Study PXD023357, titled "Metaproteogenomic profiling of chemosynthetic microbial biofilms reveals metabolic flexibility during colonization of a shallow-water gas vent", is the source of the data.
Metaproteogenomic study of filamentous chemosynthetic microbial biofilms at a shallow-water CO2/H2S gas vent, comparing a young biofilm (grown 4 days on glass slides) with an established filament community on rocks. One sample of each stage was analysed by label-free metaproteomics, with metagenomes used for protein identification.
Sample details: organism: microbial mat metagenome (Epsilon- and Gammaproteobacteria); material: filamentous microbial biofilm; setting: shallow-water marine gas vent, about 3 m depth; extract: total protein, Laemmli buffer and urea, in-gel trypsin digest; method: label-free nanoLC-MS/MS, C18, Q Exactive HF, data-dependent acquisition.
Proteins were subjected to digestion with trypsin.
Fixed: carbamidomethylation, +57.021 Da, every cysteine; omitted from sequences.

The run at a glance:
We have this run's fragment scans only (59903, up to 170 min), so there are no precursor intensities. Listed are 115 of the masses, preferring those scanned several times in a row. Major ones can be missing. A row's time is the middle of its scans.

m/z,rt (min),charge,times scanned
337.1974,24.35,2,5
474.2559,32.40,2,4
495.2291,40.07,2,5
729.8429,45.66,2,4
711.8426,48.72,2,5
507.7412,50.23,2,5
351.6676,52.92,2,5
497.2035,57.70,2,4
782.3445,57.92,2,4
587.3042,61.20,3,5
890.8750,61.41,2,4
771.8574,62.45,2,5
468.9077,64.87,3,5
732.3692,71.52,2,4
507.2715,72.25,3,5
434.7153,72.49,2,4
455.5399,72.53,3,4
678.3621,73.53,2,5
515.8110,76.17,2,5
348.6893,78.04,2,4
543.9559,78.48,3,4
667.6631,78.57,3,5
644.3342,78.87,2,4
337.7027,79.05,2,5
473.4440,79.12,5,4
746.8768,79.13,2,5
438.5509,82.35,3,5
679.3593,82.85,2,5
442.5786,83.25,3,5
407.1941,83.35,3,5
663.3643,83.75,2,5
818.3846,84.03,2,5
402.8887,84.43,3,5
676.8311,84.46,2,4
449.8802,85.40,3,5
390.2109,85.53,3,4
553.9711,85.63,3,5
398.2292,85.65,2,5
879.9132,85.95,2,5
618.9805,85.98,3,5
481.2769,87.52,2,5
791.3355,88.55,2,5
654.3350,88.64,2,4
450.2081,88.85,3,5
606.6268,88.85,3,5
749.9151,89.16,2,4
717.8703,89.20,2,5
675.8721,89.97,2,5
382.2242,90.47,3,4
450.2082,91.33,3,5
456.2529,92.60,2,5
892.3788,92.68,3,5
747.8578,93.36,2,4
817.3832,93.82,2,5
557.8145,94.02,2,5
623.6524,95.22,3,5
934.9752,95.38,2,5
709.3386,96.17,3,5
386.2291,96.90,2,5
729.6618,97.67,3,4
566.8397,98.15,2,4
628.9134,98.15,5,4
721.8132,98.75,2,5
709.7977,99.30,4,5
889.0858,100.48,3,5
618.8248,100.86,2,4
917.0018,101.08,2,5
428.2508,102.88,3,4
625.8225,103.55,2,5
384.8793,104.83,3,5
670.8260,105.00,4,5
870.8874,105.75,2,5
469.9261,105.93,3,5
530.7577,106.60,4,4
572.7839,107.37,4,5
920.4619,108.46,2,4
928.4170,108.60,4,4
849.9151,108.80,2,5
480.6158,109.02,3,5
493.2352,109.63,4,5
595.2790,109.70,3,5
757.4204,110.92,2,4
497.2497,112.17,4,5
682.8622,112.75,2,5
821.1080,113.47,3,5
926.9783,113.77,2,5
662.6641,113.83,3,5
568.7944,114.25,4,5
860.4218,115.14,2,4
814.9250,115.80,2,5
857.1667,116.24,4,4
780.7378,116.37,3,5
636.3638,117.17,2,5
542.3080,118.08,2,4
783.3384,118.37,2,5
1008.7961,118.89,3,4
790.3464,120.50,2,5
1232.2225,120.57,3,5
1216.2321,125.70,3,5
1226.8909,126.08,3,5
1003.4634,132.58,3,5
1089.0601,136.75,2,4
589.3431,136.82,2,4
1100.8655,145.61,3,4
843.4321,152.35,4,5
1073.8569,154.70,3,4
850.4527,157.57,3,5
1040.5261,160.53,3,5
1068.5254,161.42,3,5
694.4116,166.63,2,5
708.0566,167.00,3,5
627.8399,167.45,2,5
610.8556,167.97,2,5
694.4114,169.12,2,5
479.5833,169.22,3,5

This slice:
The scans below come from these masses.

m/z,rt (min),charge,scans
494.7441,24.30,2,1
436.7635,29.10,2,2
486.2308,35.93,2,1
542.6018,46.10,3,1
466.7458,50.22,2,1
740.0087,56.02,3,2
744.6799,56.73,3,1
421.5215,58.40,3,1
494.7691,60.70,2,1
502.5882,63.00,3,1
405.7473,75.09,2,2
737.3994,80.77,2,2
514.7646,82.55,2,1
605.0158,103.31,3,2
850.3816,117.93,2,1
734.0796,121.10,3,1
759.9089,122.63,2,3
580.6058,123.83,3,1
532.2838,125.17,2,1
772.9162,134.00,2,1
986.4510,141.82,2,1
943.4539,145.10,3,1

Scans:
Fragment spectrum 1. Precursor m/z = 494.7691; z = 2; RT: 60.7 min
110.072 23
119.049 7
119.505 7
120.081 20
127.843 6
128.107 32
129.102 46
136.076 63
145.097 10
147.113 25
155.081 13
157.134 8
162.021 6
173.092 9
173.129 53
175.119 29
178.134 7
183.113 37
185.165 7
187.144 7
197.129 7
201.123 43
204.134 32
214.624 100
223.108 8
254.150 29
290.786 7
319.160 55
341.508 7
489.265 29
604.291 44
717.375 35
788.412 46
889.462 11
Proposed peptides:
1. VTALDGLN[Deamidated]GK | almost certain
Peak annotations: 129.10 is y1-H2O; 145.10 is internal TA-CO; 147.11 is y1; 155.08 is internal TA-H2O; 173.09 is internal TA; 173.13 is a2; 183.11 is b2-H2O; 201.12 is b2; 204.13 is y2; 254.15 is b3-H2O; 319.16 is y3; 489.27 is y5; 604.29 is y6; 717.38 is y7; 788.41 is y8; 889.46 is y9

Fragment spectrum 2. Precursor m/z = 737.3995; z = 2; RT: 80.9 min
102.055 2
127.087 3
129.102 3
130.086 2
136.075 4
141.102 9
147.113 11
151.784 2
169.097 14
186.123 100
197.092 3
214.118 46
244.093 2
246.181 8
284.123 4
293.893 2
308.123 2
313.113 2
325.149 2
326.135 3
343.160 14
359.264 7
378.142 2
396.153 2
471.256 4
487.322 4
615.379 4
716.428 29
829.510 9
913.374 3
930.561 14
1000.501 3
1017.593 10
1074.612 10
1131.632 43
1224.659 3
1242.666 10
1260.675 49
Proposed peptides:
1. NVEGGSTLTQQLVK | almost certain
Peak annotations: 102.06 is immonium E; 129.10 is y1-H2O; 130.09 is y1-NH3; 147.11 is y1; 186.12 is a2; 197.09 is b2-NH3; 214.12 is b2; 244.09 is internal EGG; 246.18 is y2; 325.15 is b3-H2O; 326.14 is b3-NH3; 343.16 is b3; 359.26 is y3; 471.26 is internal LTQQ; 487.32 is y4; 615.38 is y5; 716.43 is y6; 829.51 is y7; 930.56 is y8; 1017.59 is y9; 1074.61 is y10; 1131.63 is y11; 1242.67 is y12-H2O; 1260.68 is y12

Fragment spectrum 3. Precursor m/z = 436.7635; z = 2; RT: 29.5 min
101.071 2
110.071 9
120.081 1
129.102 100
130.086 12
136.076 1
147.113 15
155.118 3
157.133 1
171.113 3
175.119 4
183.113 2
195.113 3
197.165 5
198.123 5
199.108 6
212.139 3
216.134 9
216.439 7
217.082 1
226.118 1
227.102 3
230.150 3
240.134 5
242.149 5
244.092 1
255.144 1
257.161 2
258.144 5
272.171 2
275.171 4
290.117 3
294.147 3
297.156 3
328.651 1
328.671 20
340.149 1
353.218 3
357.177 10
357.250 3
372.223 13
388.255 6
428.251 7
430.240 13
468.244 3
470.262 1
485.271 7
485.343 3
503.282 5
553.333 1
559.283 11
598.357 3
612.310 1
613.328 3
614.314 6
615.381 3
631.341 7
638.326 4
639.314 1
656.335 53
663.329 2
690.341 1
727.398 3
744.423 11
Proposed peptides:
1. KLENIQK | highly likely
Peak annotations: 101.07 is immonium Q; 129.10 is y1-H2O; 130.09 is y1-NH3; 147.11 is y1; 257.16 is y2-H2O; 258.14 is y2-NH3; 275.17 is y2; 353.22 is b3-H2O; 357.18 is internal LEN; 388.26 is y3; 428.25 is p-NH3^2+; 468.24 is b4-NH3; 470.26 is internal LENI; 485.27 is b4; 598.36 is b5; 613.33 is y5-H2O; 614.31 is y5-NH3; 631.34 is y5; 727.40 is y6-NH3; 744.42 is y6

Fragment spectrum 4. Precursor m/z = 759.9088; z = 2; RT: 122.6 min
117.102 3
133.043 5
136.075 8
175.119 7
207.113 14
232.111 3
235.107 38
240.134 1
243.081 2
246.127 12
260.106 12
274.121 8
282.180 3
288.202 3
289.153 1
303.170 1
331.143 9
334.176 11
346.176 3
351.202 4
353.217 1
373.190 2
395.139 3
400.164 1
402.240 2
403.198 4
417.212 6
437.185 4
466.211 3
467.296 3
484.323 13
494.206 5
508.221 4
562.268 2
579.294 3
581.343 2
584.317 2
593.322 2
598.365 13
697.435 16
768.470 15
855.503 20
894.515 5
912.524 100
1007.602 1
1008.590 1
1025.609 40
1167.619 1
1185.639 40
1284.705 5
Proposed peptides:
1. YAVCLGSAVNPVLR | almost certain
Peak annotations: 133.04 is immonium C(cam); 136.08 is immonium Y; 175.12 is y1; 207.11 is a2; 232.11 is internal VC-CO; 235.11 is b2; 246.13 is internal CL-CO; 260.11 is internal VC; 274.12 is internal CL; 288.20 is y2; 331.14 is internal AVC; 334.18 is b3; 373.19 is internal VCL; 466.21 is a4; 467.30 is y4-NH3; 484.32 is y4; 494.21 is b4; 581.34 is y5-NH3; 584.32 is y11-H2O^2+; 593.32 is y11^2+; 598.37 is y5; 697.44 is y6; 768.47 is y7; 855.50 is y8; 894.52 is y9-H2O; 912.52 is y9; 1007.60 is y10-H2O; 1008.59 is y10-NH3; 1025.61 is y10; 1167.62 is y11-H2O; 1185.64 is y11; 1284.71 is y12

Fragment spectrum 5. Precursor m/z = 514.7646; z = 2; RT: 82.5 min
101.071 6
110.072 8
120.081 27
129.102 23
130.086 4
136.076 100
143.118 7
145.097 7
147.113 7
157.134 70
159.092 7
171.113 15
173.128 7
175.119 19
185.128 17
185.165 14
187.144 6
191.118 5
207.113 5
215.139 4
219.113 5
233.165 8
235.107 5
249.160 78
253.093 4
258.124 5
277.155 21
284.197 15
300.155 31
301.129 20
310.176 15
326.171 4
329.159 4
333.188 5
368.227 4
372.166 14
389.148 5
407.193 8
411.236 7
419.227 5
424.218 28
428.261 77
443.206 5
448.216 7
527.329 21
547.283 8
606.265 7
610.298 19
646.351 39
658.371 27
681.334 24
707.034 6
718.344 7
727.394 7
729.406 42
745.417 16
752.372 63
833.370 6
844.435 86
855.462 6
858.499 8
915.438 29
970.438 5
Proposed peptides:
1. IYAAWNYK | almost certain
Peak annotations: 129.10 is y1-H2O; 130.09 is y1-NH3; 136.08 is immonium Y; 147.11 is y1; 159.09 is immonium W; 249.16 is a2; 277.16 is b2; 310.18 is y2; 329.16 is internal AAW; 372.17 is internal AWN; 407.19 is y3-NH3; 419.23 is b4; 424.22 is y3; 443.21 is internal AAWN; 610.30 is y4; 681.33 is y5; 752.37 is y6; 915.44 is y7

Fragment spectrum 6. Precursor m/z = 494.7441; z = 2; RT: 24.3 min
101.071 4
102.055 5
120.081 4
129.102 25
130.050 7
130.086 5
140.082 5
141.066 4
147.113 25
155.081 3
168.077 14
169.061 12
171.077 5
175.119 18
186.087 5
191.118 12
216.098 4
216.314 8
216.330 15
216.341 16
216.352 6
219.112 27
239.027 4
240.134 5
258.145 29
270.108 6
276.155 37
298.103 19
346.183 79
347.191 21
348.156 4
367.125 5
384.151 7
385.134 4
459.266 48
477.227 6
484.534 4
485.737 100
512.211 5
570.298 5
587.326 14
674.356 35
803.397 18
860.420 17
Proposed peptides:
1. QGESQIGNR | almost certain
Peak annotations: 101.07 is a1; 102.06 is immonium E; 168.08 is b2-H2O; 169.06 is b2-NH3; 175.12 is y1; 186.09 is b2; 216.10 is internal SQ; 298.10 is b3-NH3; 346.18 is y3; 384.15 is b4-H2O; 385.13 is b4-NH3; 459.27 is y4; 485.74 is p-H2O^2+; 512.21 is b5-H2O; 570.30 is y5-NH3; 587.33 is y5; 674.36 is y6; 803.40 is y7; 860.42 is y8

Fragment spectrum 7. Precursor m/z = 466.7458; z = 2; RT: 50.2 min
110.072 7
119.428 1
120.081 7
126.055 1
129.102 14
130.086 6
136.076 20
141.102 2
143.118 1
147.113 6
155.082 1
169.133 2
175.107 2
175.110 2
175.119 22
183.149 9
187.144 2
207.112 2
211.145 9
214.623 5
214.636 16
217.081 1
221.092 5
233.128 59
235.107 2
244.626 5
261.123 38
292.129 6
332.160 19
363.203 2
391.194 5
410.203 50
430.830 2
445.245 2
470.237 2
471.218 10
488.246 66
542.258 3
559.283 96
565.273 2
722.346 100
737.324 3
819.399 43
Proposed peptides:
1. IPYAPSER | almost certain
Peak annotations: 136.08 is immonium Y; 175.12 is y1; 183.15 is a2; 207.11 is internal YA-CO; 211.15 is b2; 217.08 is internal SE; 233.13 is internal PY-CO; 235.11 is internal YA; 244.63 is y4^2+; 261.12 is internal PY; 332.16 is internal PYA; 391.19 is y3; 410.20 is y7^2+; 445.25 is b4; 470.24 is y4-H2O; 471.22 is y4-NH3; 488.25 is y4; 542.26 is y5-NH3; 559.28 is y5; 722.35 is y6; 819.40 is y7

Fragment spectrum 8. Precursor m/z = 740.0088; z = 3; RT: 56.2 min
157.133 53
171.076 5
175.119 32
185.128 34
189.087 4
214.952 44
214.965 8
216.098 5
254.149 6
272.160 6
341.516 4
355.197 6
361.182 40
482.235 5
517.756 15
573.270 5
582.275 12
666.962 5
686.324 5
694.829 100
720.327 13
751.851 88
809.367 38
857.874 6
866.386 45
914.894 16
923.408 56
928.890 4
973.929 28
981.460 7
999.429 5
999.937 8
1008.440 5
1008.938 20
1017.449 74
Proposed peptides:
1. ALSTNNDNPQEASRPFDADR | almost certain
Peak annotations: 157.13 is a2; 171.08 is internal ST-H2O; 175.12 is y1; 185.13 is b2; 189.09 is internal ST; 216.10 is internal TN; 254.15 is b3-H2O; 272.16 is b3; 355.20 is b4-H2O; 361.18 is y3; 482.24 is y8^2+; 517.76 is y9^2+; 573.27 is y10-H2O^2+; 582.28 is y10^2+; 686.32 is y12-NH3^2+; 694.83 is y12^2+; 720.33 is y6; 751.85 is y13^2+; 809.37 is y14^2+; 857.87 is y15-NH3^2+; 866.39 is y15^2+; 914.89 is y16-NH3^2+; 923.41 is y16^2+; 973.93 is y17^2+; 1008.44 is y18-H2O^2+; 1008.94 is y18-NH3^2+; 1017.45 is y18^2+

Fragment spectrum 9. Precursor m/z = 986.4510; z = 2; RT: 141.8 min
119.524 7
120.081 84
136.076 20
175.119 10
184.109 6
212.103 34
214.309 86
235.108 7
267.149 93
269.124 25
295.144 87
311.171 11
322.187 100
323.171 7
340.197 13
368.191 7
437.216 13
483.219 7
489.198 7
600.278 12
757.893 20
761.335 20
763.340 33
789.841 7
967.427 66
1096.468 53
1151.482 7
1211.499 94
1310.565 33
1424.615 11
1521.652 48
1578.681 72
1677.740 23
Proposed peptides:
1. FFVGPNVDEGFYYDFR | almost certain
Peak annotations: 120.08 is immonium F; 136.08 is immonium Y; 175.12 is y1; 184.11 is internal PN-CO; 212.10 is internal PN; 267.15 is a2; 269.12 is internal GPN; 295.14 is b2; 311.17 is internal PNV; 322.19 is y2; 368.19 is internal VGPN; 437.22 is y3; 600.28 is y4; 761.34 is y12^2+; 763.34 is y5; 789.84 is y13^2+; 967.43 is y7; 1096.47 is y8; 1211.50 is y9; 1310.57 is y10; 1424.62 is y11; 1521.65 is y12; 1578.68 is y13; 1677.74 is y14

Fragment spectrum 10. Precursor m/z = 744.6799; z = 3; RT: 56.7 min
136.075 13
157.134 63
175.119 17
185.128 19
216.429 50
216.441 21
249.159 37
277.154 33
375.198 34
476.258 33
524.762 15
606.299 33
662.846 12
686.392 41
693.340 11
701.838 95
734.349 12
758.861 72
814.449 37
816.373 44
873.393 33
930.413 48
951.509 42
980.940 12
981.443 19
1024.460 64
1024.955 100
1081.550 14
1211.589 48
Proposed peptides: no confident match

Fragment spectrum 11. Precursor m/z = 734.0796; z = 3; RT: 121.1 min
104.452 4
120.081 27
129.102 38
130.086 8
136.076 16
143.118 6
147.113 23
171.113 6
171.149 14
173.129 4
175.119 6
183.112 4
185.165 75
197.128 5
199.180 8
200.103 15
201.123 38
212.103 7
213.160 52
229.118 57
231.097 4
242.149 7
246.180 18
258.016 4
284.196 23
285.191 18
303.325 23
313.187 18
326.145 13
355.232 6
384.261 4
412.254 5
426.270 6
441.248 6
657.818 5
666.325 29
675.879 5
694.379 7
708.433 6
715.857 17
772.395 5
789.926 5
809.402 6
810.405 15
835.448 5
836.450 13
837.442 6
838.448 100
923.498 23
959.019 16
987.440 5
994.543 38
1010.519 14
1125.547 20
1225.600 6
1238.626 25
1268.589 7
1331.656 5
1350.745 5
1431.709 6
Proposed peptides:
1. LVAAGIPNNPPRWPEATAVVK | almost certain
Peak annotations: 129.10 is y1-H2O; 130.09 is y1-NH3; 143.12 is internal VA-CO; 147.11 is y1; 171.11 is internal VA; 173.13 is y3^2+; 185.17 is a2; 200.10 is internal AAG; 212.10 is internal PN; 213.16 is b2; 242.15 is internal VAA; 246.18 is y2; 284.20 is b3; 313.19 is internal AAGI; 326.15 is internal PNN; 355.23 is b4; 384.26 is a5; 412.25 is b5; 675.88 is y12^2+; 789.93 is y14^2+; 838.45 is y15^2+; 923.50 is y17^2+; 959.02 is y18^2+; 994.54 is y19^2+; 1350.75 is y12

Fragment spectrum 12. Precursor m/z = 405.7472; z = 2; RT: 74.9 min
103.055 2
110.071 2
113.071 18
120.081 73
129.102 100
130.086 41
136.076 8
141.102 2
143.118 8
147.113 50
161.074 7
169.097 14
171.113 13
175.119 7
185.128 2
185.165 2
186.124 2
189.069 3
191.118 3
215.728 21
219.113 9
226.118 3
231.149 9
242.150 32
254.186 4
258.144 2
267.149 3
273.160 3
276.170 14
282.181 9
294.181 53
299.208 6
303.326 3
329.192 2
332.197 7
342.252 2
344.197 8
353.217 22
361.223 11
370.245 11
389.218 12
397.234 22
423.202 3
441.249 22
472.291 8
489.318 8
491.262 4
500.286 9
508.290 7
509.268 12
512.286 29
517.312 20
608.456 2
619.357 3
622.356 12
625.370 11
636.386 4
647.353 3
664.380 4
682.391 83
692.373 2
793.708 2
Proposed peptides:
1. KGIAFFK | almost certain
Peak annotations: 120.08 is immonium F; 129.10 is y1-H2O; 130.09 is y1-NH3; 143.12 is internal GI-CO; 147.11 is y1; 169.10 is b2-NH3; 171.11 is internal GI; 185.13 is internal IA; 186.12 is b2; 191.12 is internal AF-CO; 219.11 is internal AF; 242.15 is internal GIA; 276.17 is y2-H2O; 282.18 is b3-NH3; 294.18 is y2; 299.21 is b3; 332.20 is internal IAF; 342.25 is a4; 353.22 is b4-NH3; 370.25 is b4; 389.22 is internal GIAF; 397.23 is p-NH3^2+; 441.25 is y3; 489.32 is a5; 500.29 is b5-NH3; 512.29 is y4; 517.31 is b5; 625.37 is y5; 636.39 is a6; 647.35 is b6-NH3; 664.38 is b6; 682.39 is y6

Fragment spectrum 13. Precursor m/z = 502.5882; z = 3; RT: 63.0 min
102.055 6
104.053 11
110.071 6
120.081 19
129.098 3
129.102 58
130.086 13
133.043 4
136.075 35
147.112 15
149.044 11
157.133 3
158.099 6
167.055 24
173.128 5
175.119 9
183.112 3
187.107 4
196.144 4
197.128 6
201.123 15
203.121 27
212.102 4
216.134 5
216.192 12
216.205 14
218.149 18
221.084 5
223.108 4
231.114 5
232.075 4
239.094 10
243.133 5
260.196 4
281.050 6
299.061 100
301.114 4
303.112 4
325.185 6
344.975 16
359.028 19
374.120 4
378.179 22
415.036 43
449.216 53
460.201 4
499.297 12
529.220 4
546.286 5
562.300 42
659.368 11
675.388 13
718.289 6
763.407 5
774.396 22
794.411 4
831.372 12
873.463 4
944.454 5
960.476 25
Proposed peptides:
1. ISKEDEELIACAK | almost certain
Peak annotations: 102.06 is immonium E; 129.10 is y1-H2O; 130.09 is y1-NH3; 133.04 is immonium C(cam); 147.11 is y1; 173.13 is a2; 183.11 is b2-H2O; 201.12 is b2; 218.15 is y2; 303.11 is internal ACA; 374.12 is internal EDE; 378.18 is y3; 449.22 is y4; 460.20 is internal SKED; 562.30 is y5; 675.39 is y6; 831.37 is b7; 944.45 is b8

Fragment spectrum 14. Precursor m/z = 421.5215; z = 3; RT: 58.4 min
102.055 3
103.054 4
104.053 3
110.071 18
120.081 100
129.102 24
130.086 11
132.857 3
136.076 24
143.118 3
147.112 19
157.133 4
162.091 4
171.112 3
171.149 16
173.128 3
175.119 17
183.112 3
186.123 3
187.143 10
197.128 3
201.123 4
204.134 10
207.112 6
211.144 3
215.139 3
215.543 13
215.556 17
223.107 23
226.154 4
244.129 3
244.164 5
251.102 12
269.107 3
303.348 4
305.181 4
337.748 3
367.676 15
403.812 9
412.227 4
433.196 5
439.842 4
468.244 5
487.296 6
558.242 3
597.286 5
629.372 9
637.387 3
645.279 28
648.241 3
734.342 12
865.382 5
Proposed peptides:
1. FSYMHEYTGK | almost certain
Peak annotations: 102.06 is immonium E; 104.05 is immonium M; 110.07 is immonium H; 120.08 is immonium F; 129.10 is y1-H2O; 130.09 is y1-NH3; 136.08 is immonium Y; 147.11 is y1; 186.12 is y2-H2O; 204.13 is y2; 207.11 is a2; 223.11 is internal SY-CO; 251.10 is internal SY; 269.11 is internal MH; 305.18 is y3; 367.68 is y6^2+; 433.20 is y7^2+; 468.24 is y4; 558.24 is y9^2+; 597.29 is y5; 734.34 is y6; 865.38 is y7

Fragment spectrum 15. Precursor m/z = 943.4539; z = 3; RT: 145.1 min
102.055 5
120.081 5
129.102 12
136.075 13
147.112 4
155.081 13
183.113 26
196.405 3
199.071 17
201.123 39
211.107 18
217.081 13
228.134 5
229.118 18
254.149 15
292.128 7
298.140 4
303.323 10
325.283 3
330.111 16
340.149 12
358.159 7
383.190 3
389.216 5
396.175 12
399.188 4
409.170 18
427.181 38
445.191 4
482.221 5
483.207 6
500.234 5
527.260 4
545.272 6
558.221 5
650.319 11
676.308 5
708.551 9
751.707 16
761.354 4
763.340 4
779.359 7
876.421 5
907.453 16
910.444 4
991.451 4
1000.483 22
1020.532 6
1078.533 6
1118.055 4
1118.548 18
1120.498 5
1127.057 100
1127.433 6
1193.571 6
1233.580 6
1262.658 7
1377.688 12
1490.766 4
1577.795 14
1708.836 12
Proposed peptides: unassigned

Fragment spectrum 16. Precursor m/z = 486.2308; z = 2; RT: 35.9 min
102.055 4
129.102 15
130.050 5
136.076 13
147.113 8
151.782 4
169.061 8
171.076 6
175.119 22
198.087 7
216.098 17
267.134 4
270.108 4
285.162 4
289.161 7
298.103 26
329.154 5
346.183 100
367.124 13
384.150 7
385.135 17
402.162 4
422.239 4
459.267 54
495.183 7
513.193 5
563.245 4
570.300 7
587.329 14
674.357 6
Relative to scan 6, the neutral mass is about 17.03 Da lighter. The peaks in common include that scan's y1, y3, y4, y5 and y6. Shifted by that mass: that scan's b2 to 169.06.
Proposed peptides:
1. [Gln->pyro-Glu]-QGESQIGNR | almost certain
Peak annotations: 102.06 is immonium E; 169.06 is b2; 175.12 is y1; 198.09 is internal SQ-H2O; 216.10 is internal SQ; 270.11 is a3; 289.16 is y2; 298.10 is b3; 329.15 is y3-NH3; 346.18 is y3; 367.12 is b4-H2O; 385.14 is b4; 402.16 is internal GESQ; 459.27 is y4; 495.18 is b5-H2O; 513.19 is b5; 570.30 is y5-NH3; 587.33 is y5; 674.36 is y6

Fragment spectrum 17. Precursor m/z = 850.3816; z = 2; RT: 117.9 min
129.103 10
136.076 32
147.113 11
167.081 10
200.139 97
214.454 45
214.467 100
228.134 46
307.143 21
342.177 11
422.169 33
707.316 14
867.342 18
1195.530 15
Proposed peptides:
1. NINYTNICWVDCK | almost certain
Peak annotations: 129.10 is y1-H2O; 136.08 is immonium Y; 147.11 is y1; 200.14 is a2; 228.13 is b2; 307.14 is y2; 342.18 is b3; 422.17 is y3; 707.32 is y5; 867.34 is y6; 1195.53 is y9

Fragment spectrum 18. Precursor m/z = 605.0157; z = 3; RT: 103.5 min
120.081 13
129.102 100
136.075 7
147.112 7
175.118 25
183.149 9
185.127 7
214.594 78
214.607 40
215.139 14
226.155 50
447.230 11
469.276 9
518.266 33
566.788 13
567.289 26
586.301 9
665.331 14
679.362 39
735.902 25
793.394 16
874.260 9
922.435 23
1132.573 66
Proposed peptides: unidentified

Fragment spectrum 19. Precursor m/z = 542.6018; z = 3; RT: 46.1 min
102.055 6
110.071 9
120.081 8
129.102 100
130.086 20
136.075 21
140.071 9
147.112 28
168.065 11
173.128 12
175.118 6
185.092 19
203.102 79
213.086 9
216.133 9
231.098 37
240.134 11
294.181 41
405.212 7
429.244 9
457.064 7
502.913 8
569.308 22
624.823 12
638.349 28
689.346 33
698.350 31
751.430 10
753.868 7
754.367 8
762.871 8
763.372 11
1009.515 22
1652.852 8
Proposed peptides:
1. TEEEKEEISKEFK | almost certain
Peak annotations: 102.06 is immonium E; 120.08 is immonium F; 129.10 is y1-H2O; 130.09 is y1-NH3; 147.11 is y1; 203.10 is a2; 213.09 is b2-H2O; 216.13 is internal SK; 231.10 is b2; 294.18 is y2; 405.21 is y3-H2O; 569.31 is y9^2+; 624.82 is y10-H2O^2+; 638.35 is y5; 689.35 is y11-H2O^2+; 698.35 is y11^2+; 751.43 is y6; 753.87 is y12-H2O^2+; 754.37 is y12-NH3^2+; 762.87 is y12^2+; 763.37 is y12^2+ M+1; 1009.52 is y8

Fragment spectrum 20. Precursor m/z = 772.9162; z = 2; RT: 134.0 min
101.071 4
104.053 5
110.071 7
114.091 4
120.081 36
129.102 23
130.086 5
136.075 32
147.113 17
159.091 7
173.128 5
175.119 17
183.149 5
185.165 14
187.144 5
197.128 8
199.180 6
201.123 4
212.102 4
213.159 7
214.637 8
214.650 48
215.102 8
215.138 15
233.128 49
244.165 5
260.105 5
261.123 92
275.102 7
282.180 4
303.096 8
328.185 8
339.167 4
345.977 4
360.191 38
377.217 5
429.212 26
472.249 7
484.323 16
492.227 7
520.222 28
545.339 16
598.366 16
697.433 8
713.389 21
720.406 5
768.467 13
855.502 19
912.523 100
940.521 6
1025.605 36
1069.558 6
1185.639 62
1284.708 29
Against scan 4, the neutral mass is about 26.01 Da heavier. Recurring here: that scan's y5, y6, y7, y8, y9, y10, y11 and y12. Shifted by that mass: that scan's b2 to 261.12, b3 to 360.19, b4 to 520.22.
Proposed peptides:
1. [Delta:H(2)C(2)]-YAVCLGSAVNPVLR | highly likely
Peak annotations: 136.08 is immonium Y; 175.12 is y1; 185.17 is internal VL-CO; 197.13 is internal PV; 212.10 is internal NP; 213.16 is internal VL; 233.13 is a2; 260.11 is internal VC; 261.12 is b2; 360.19 is b3; 484.32 is y4; 492.23 is a4; 520.22 is b4; 598.37 is y5; 697.43 is y6; 768.47 is y7; 855.50 is y8; 912.52 is y9; 1025.61 is y10; 1185.64 is y11; 1284.71 is y12

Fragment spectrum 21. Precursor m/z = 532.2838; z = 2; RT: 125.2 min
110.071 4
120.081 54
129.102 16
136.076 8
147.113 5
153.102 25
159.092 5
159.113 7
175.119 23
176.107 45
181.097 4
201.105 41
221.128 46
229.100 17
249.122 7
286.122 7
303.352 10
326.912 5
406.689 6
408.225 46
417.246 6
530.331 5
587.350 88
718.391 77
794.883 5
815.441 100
Proposed peptides:
1. FTPMGLLER | almost certain
Peak annotations: 120.08 is immonium F; 175.12 is y1; 201.11 is internal PM-CO; 221.13 is a2; 229.10 is internal PM; 249.12 is b2; 286.12 is internal PMG; 408.23 is y7^2+; 417.25 is y3; 530.33 is y4; 587.35 is y5; 718.39 is y6; 815.44 is y7

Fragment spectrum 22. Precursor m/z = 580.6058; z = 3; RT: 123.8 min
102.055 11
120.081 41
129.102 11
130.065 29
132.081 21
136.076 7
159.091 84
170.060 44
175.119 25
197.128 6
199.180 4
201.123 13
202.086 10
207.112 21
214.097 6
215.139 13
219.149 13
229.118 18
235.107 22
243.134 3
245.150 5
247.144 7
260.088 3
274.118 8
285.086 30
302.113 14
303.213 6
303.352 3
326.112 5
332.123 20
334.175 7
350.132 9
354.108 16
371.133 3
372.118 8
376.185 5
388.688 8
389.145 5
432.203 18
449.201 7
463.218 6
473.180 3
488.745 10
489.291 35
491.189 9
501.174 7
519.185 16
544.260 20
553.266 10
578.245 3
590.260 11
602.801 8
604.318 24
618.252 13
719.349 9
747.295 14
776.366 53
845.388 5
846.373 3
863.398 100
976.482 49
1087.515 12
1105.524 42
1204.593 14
Proposed peptides:
1. WDSFVELSGDDWKR | almost certain
Peak annotations: 102.06 is immonium E; 120.08 is immonium F; 159.09 is immonium W; 175.12 is y1; 201.12 is internal LS; 207.11 is internal SF-CO; 215.14 is internal EL-CO; 219.15 is internal FV-CO; 229.12 is internal VE; 235.11 is internal SF; 243.13 is internal EL; 245.15 is y3^2+; 247.14 is internal FV; 260.09 is internal SGD; 274.12 is a2; 302.11 is b2; 303.21 is y2; 332.12 is internal DSF-H2O; 334.18 is internal SFV; 350.13 is internal DSF; 371.13 is b3-H2O; 376.19 is internal FVE; 388.69 is y6^2+; 389.15 is b3; 432.20 is y7^2+; 449.20 is internal DSFV; 463.22 is internal SFVE; 488.75 is y8^2+; 489.29 is y3; 544.26 is y9-H2O^2+; 553.27 is y9^2+; 602.80 is y10^2+; 604.32 is y4; 719.35 is y5; 776.37 is y6; 845.39 is y7-H2O; 846.37 is y7-NH3; 863.40 is y7; 976.48 is y8; 1087.52 is y9-H2O; 1105.52 is y9; 1204.59 is y10

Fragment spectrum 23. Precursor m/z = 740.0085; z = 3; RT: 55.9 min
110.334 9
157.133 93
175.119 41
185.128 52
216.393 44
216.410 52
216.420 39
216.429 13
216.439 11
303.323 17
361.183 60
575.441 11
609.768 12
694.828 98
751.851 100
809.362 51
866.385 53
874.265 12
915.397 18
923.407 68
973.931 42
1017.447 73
The same precursor as scan 8 and at about the same time. Recurring here: that scan's y3, y12^2+, y13^2+, y14^2+, y15^2+, y16^2+, y17^2+ and y18^2+.
Proposed peptides:
1. ALSTNNDNPQEASRPFDADR | highly likely
Peak annotations: 157.13 is a2; 175.12 is y1; 185.13 is b2; 361.18 is y3; 694.83 is y12^2+; 751.85 is y13^2+; 809.36 is y14^2+; 866.39 is y15^2+; 923.41 is y16^2+; 973.93 is y17^2+; 1017.45 is y18^2+

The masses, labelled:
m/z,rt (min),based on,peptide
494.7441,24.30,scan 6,QGESQIGNR
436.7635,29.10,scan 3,KLENIQK
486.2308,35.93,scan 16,[Gln->pyro-Glu]-QGESQIGNR
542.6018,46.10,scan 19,TEEEKEEISKEFK
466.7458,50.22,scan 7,IPYAPSER
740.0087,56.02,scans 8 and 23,ALSTNNDNPQEASRPFDADR
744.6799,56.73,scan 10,unknown
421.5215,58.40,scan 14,FSYMHEYTGK
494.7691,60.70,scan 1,VTALDGLN[Deamidated]GK
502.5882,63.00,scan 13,ISKEDEELIACAK
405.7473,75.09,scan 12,KGIAFFK
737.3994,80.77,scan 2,NVEGGSTLTQQLVK
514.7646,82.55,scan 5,IYAAWNYK
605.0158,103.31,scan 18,unknown
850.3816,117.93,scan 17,NINYTNICWVDCK
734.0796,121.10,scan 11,LVAAGIPNNPPRWPEATAVVK
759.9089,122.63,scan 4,YAVCLGSAVNPVLR
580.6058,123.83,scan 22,WDSFVELSGDDWKR
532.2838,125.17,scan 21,FTPMGLLER
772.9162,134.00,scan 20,[Delta:H(2)C(2)]-YAVCLGSAVNPVLR
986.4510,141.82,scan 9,FFVGPNVDEGFYYDFR
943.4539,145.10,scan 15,unknown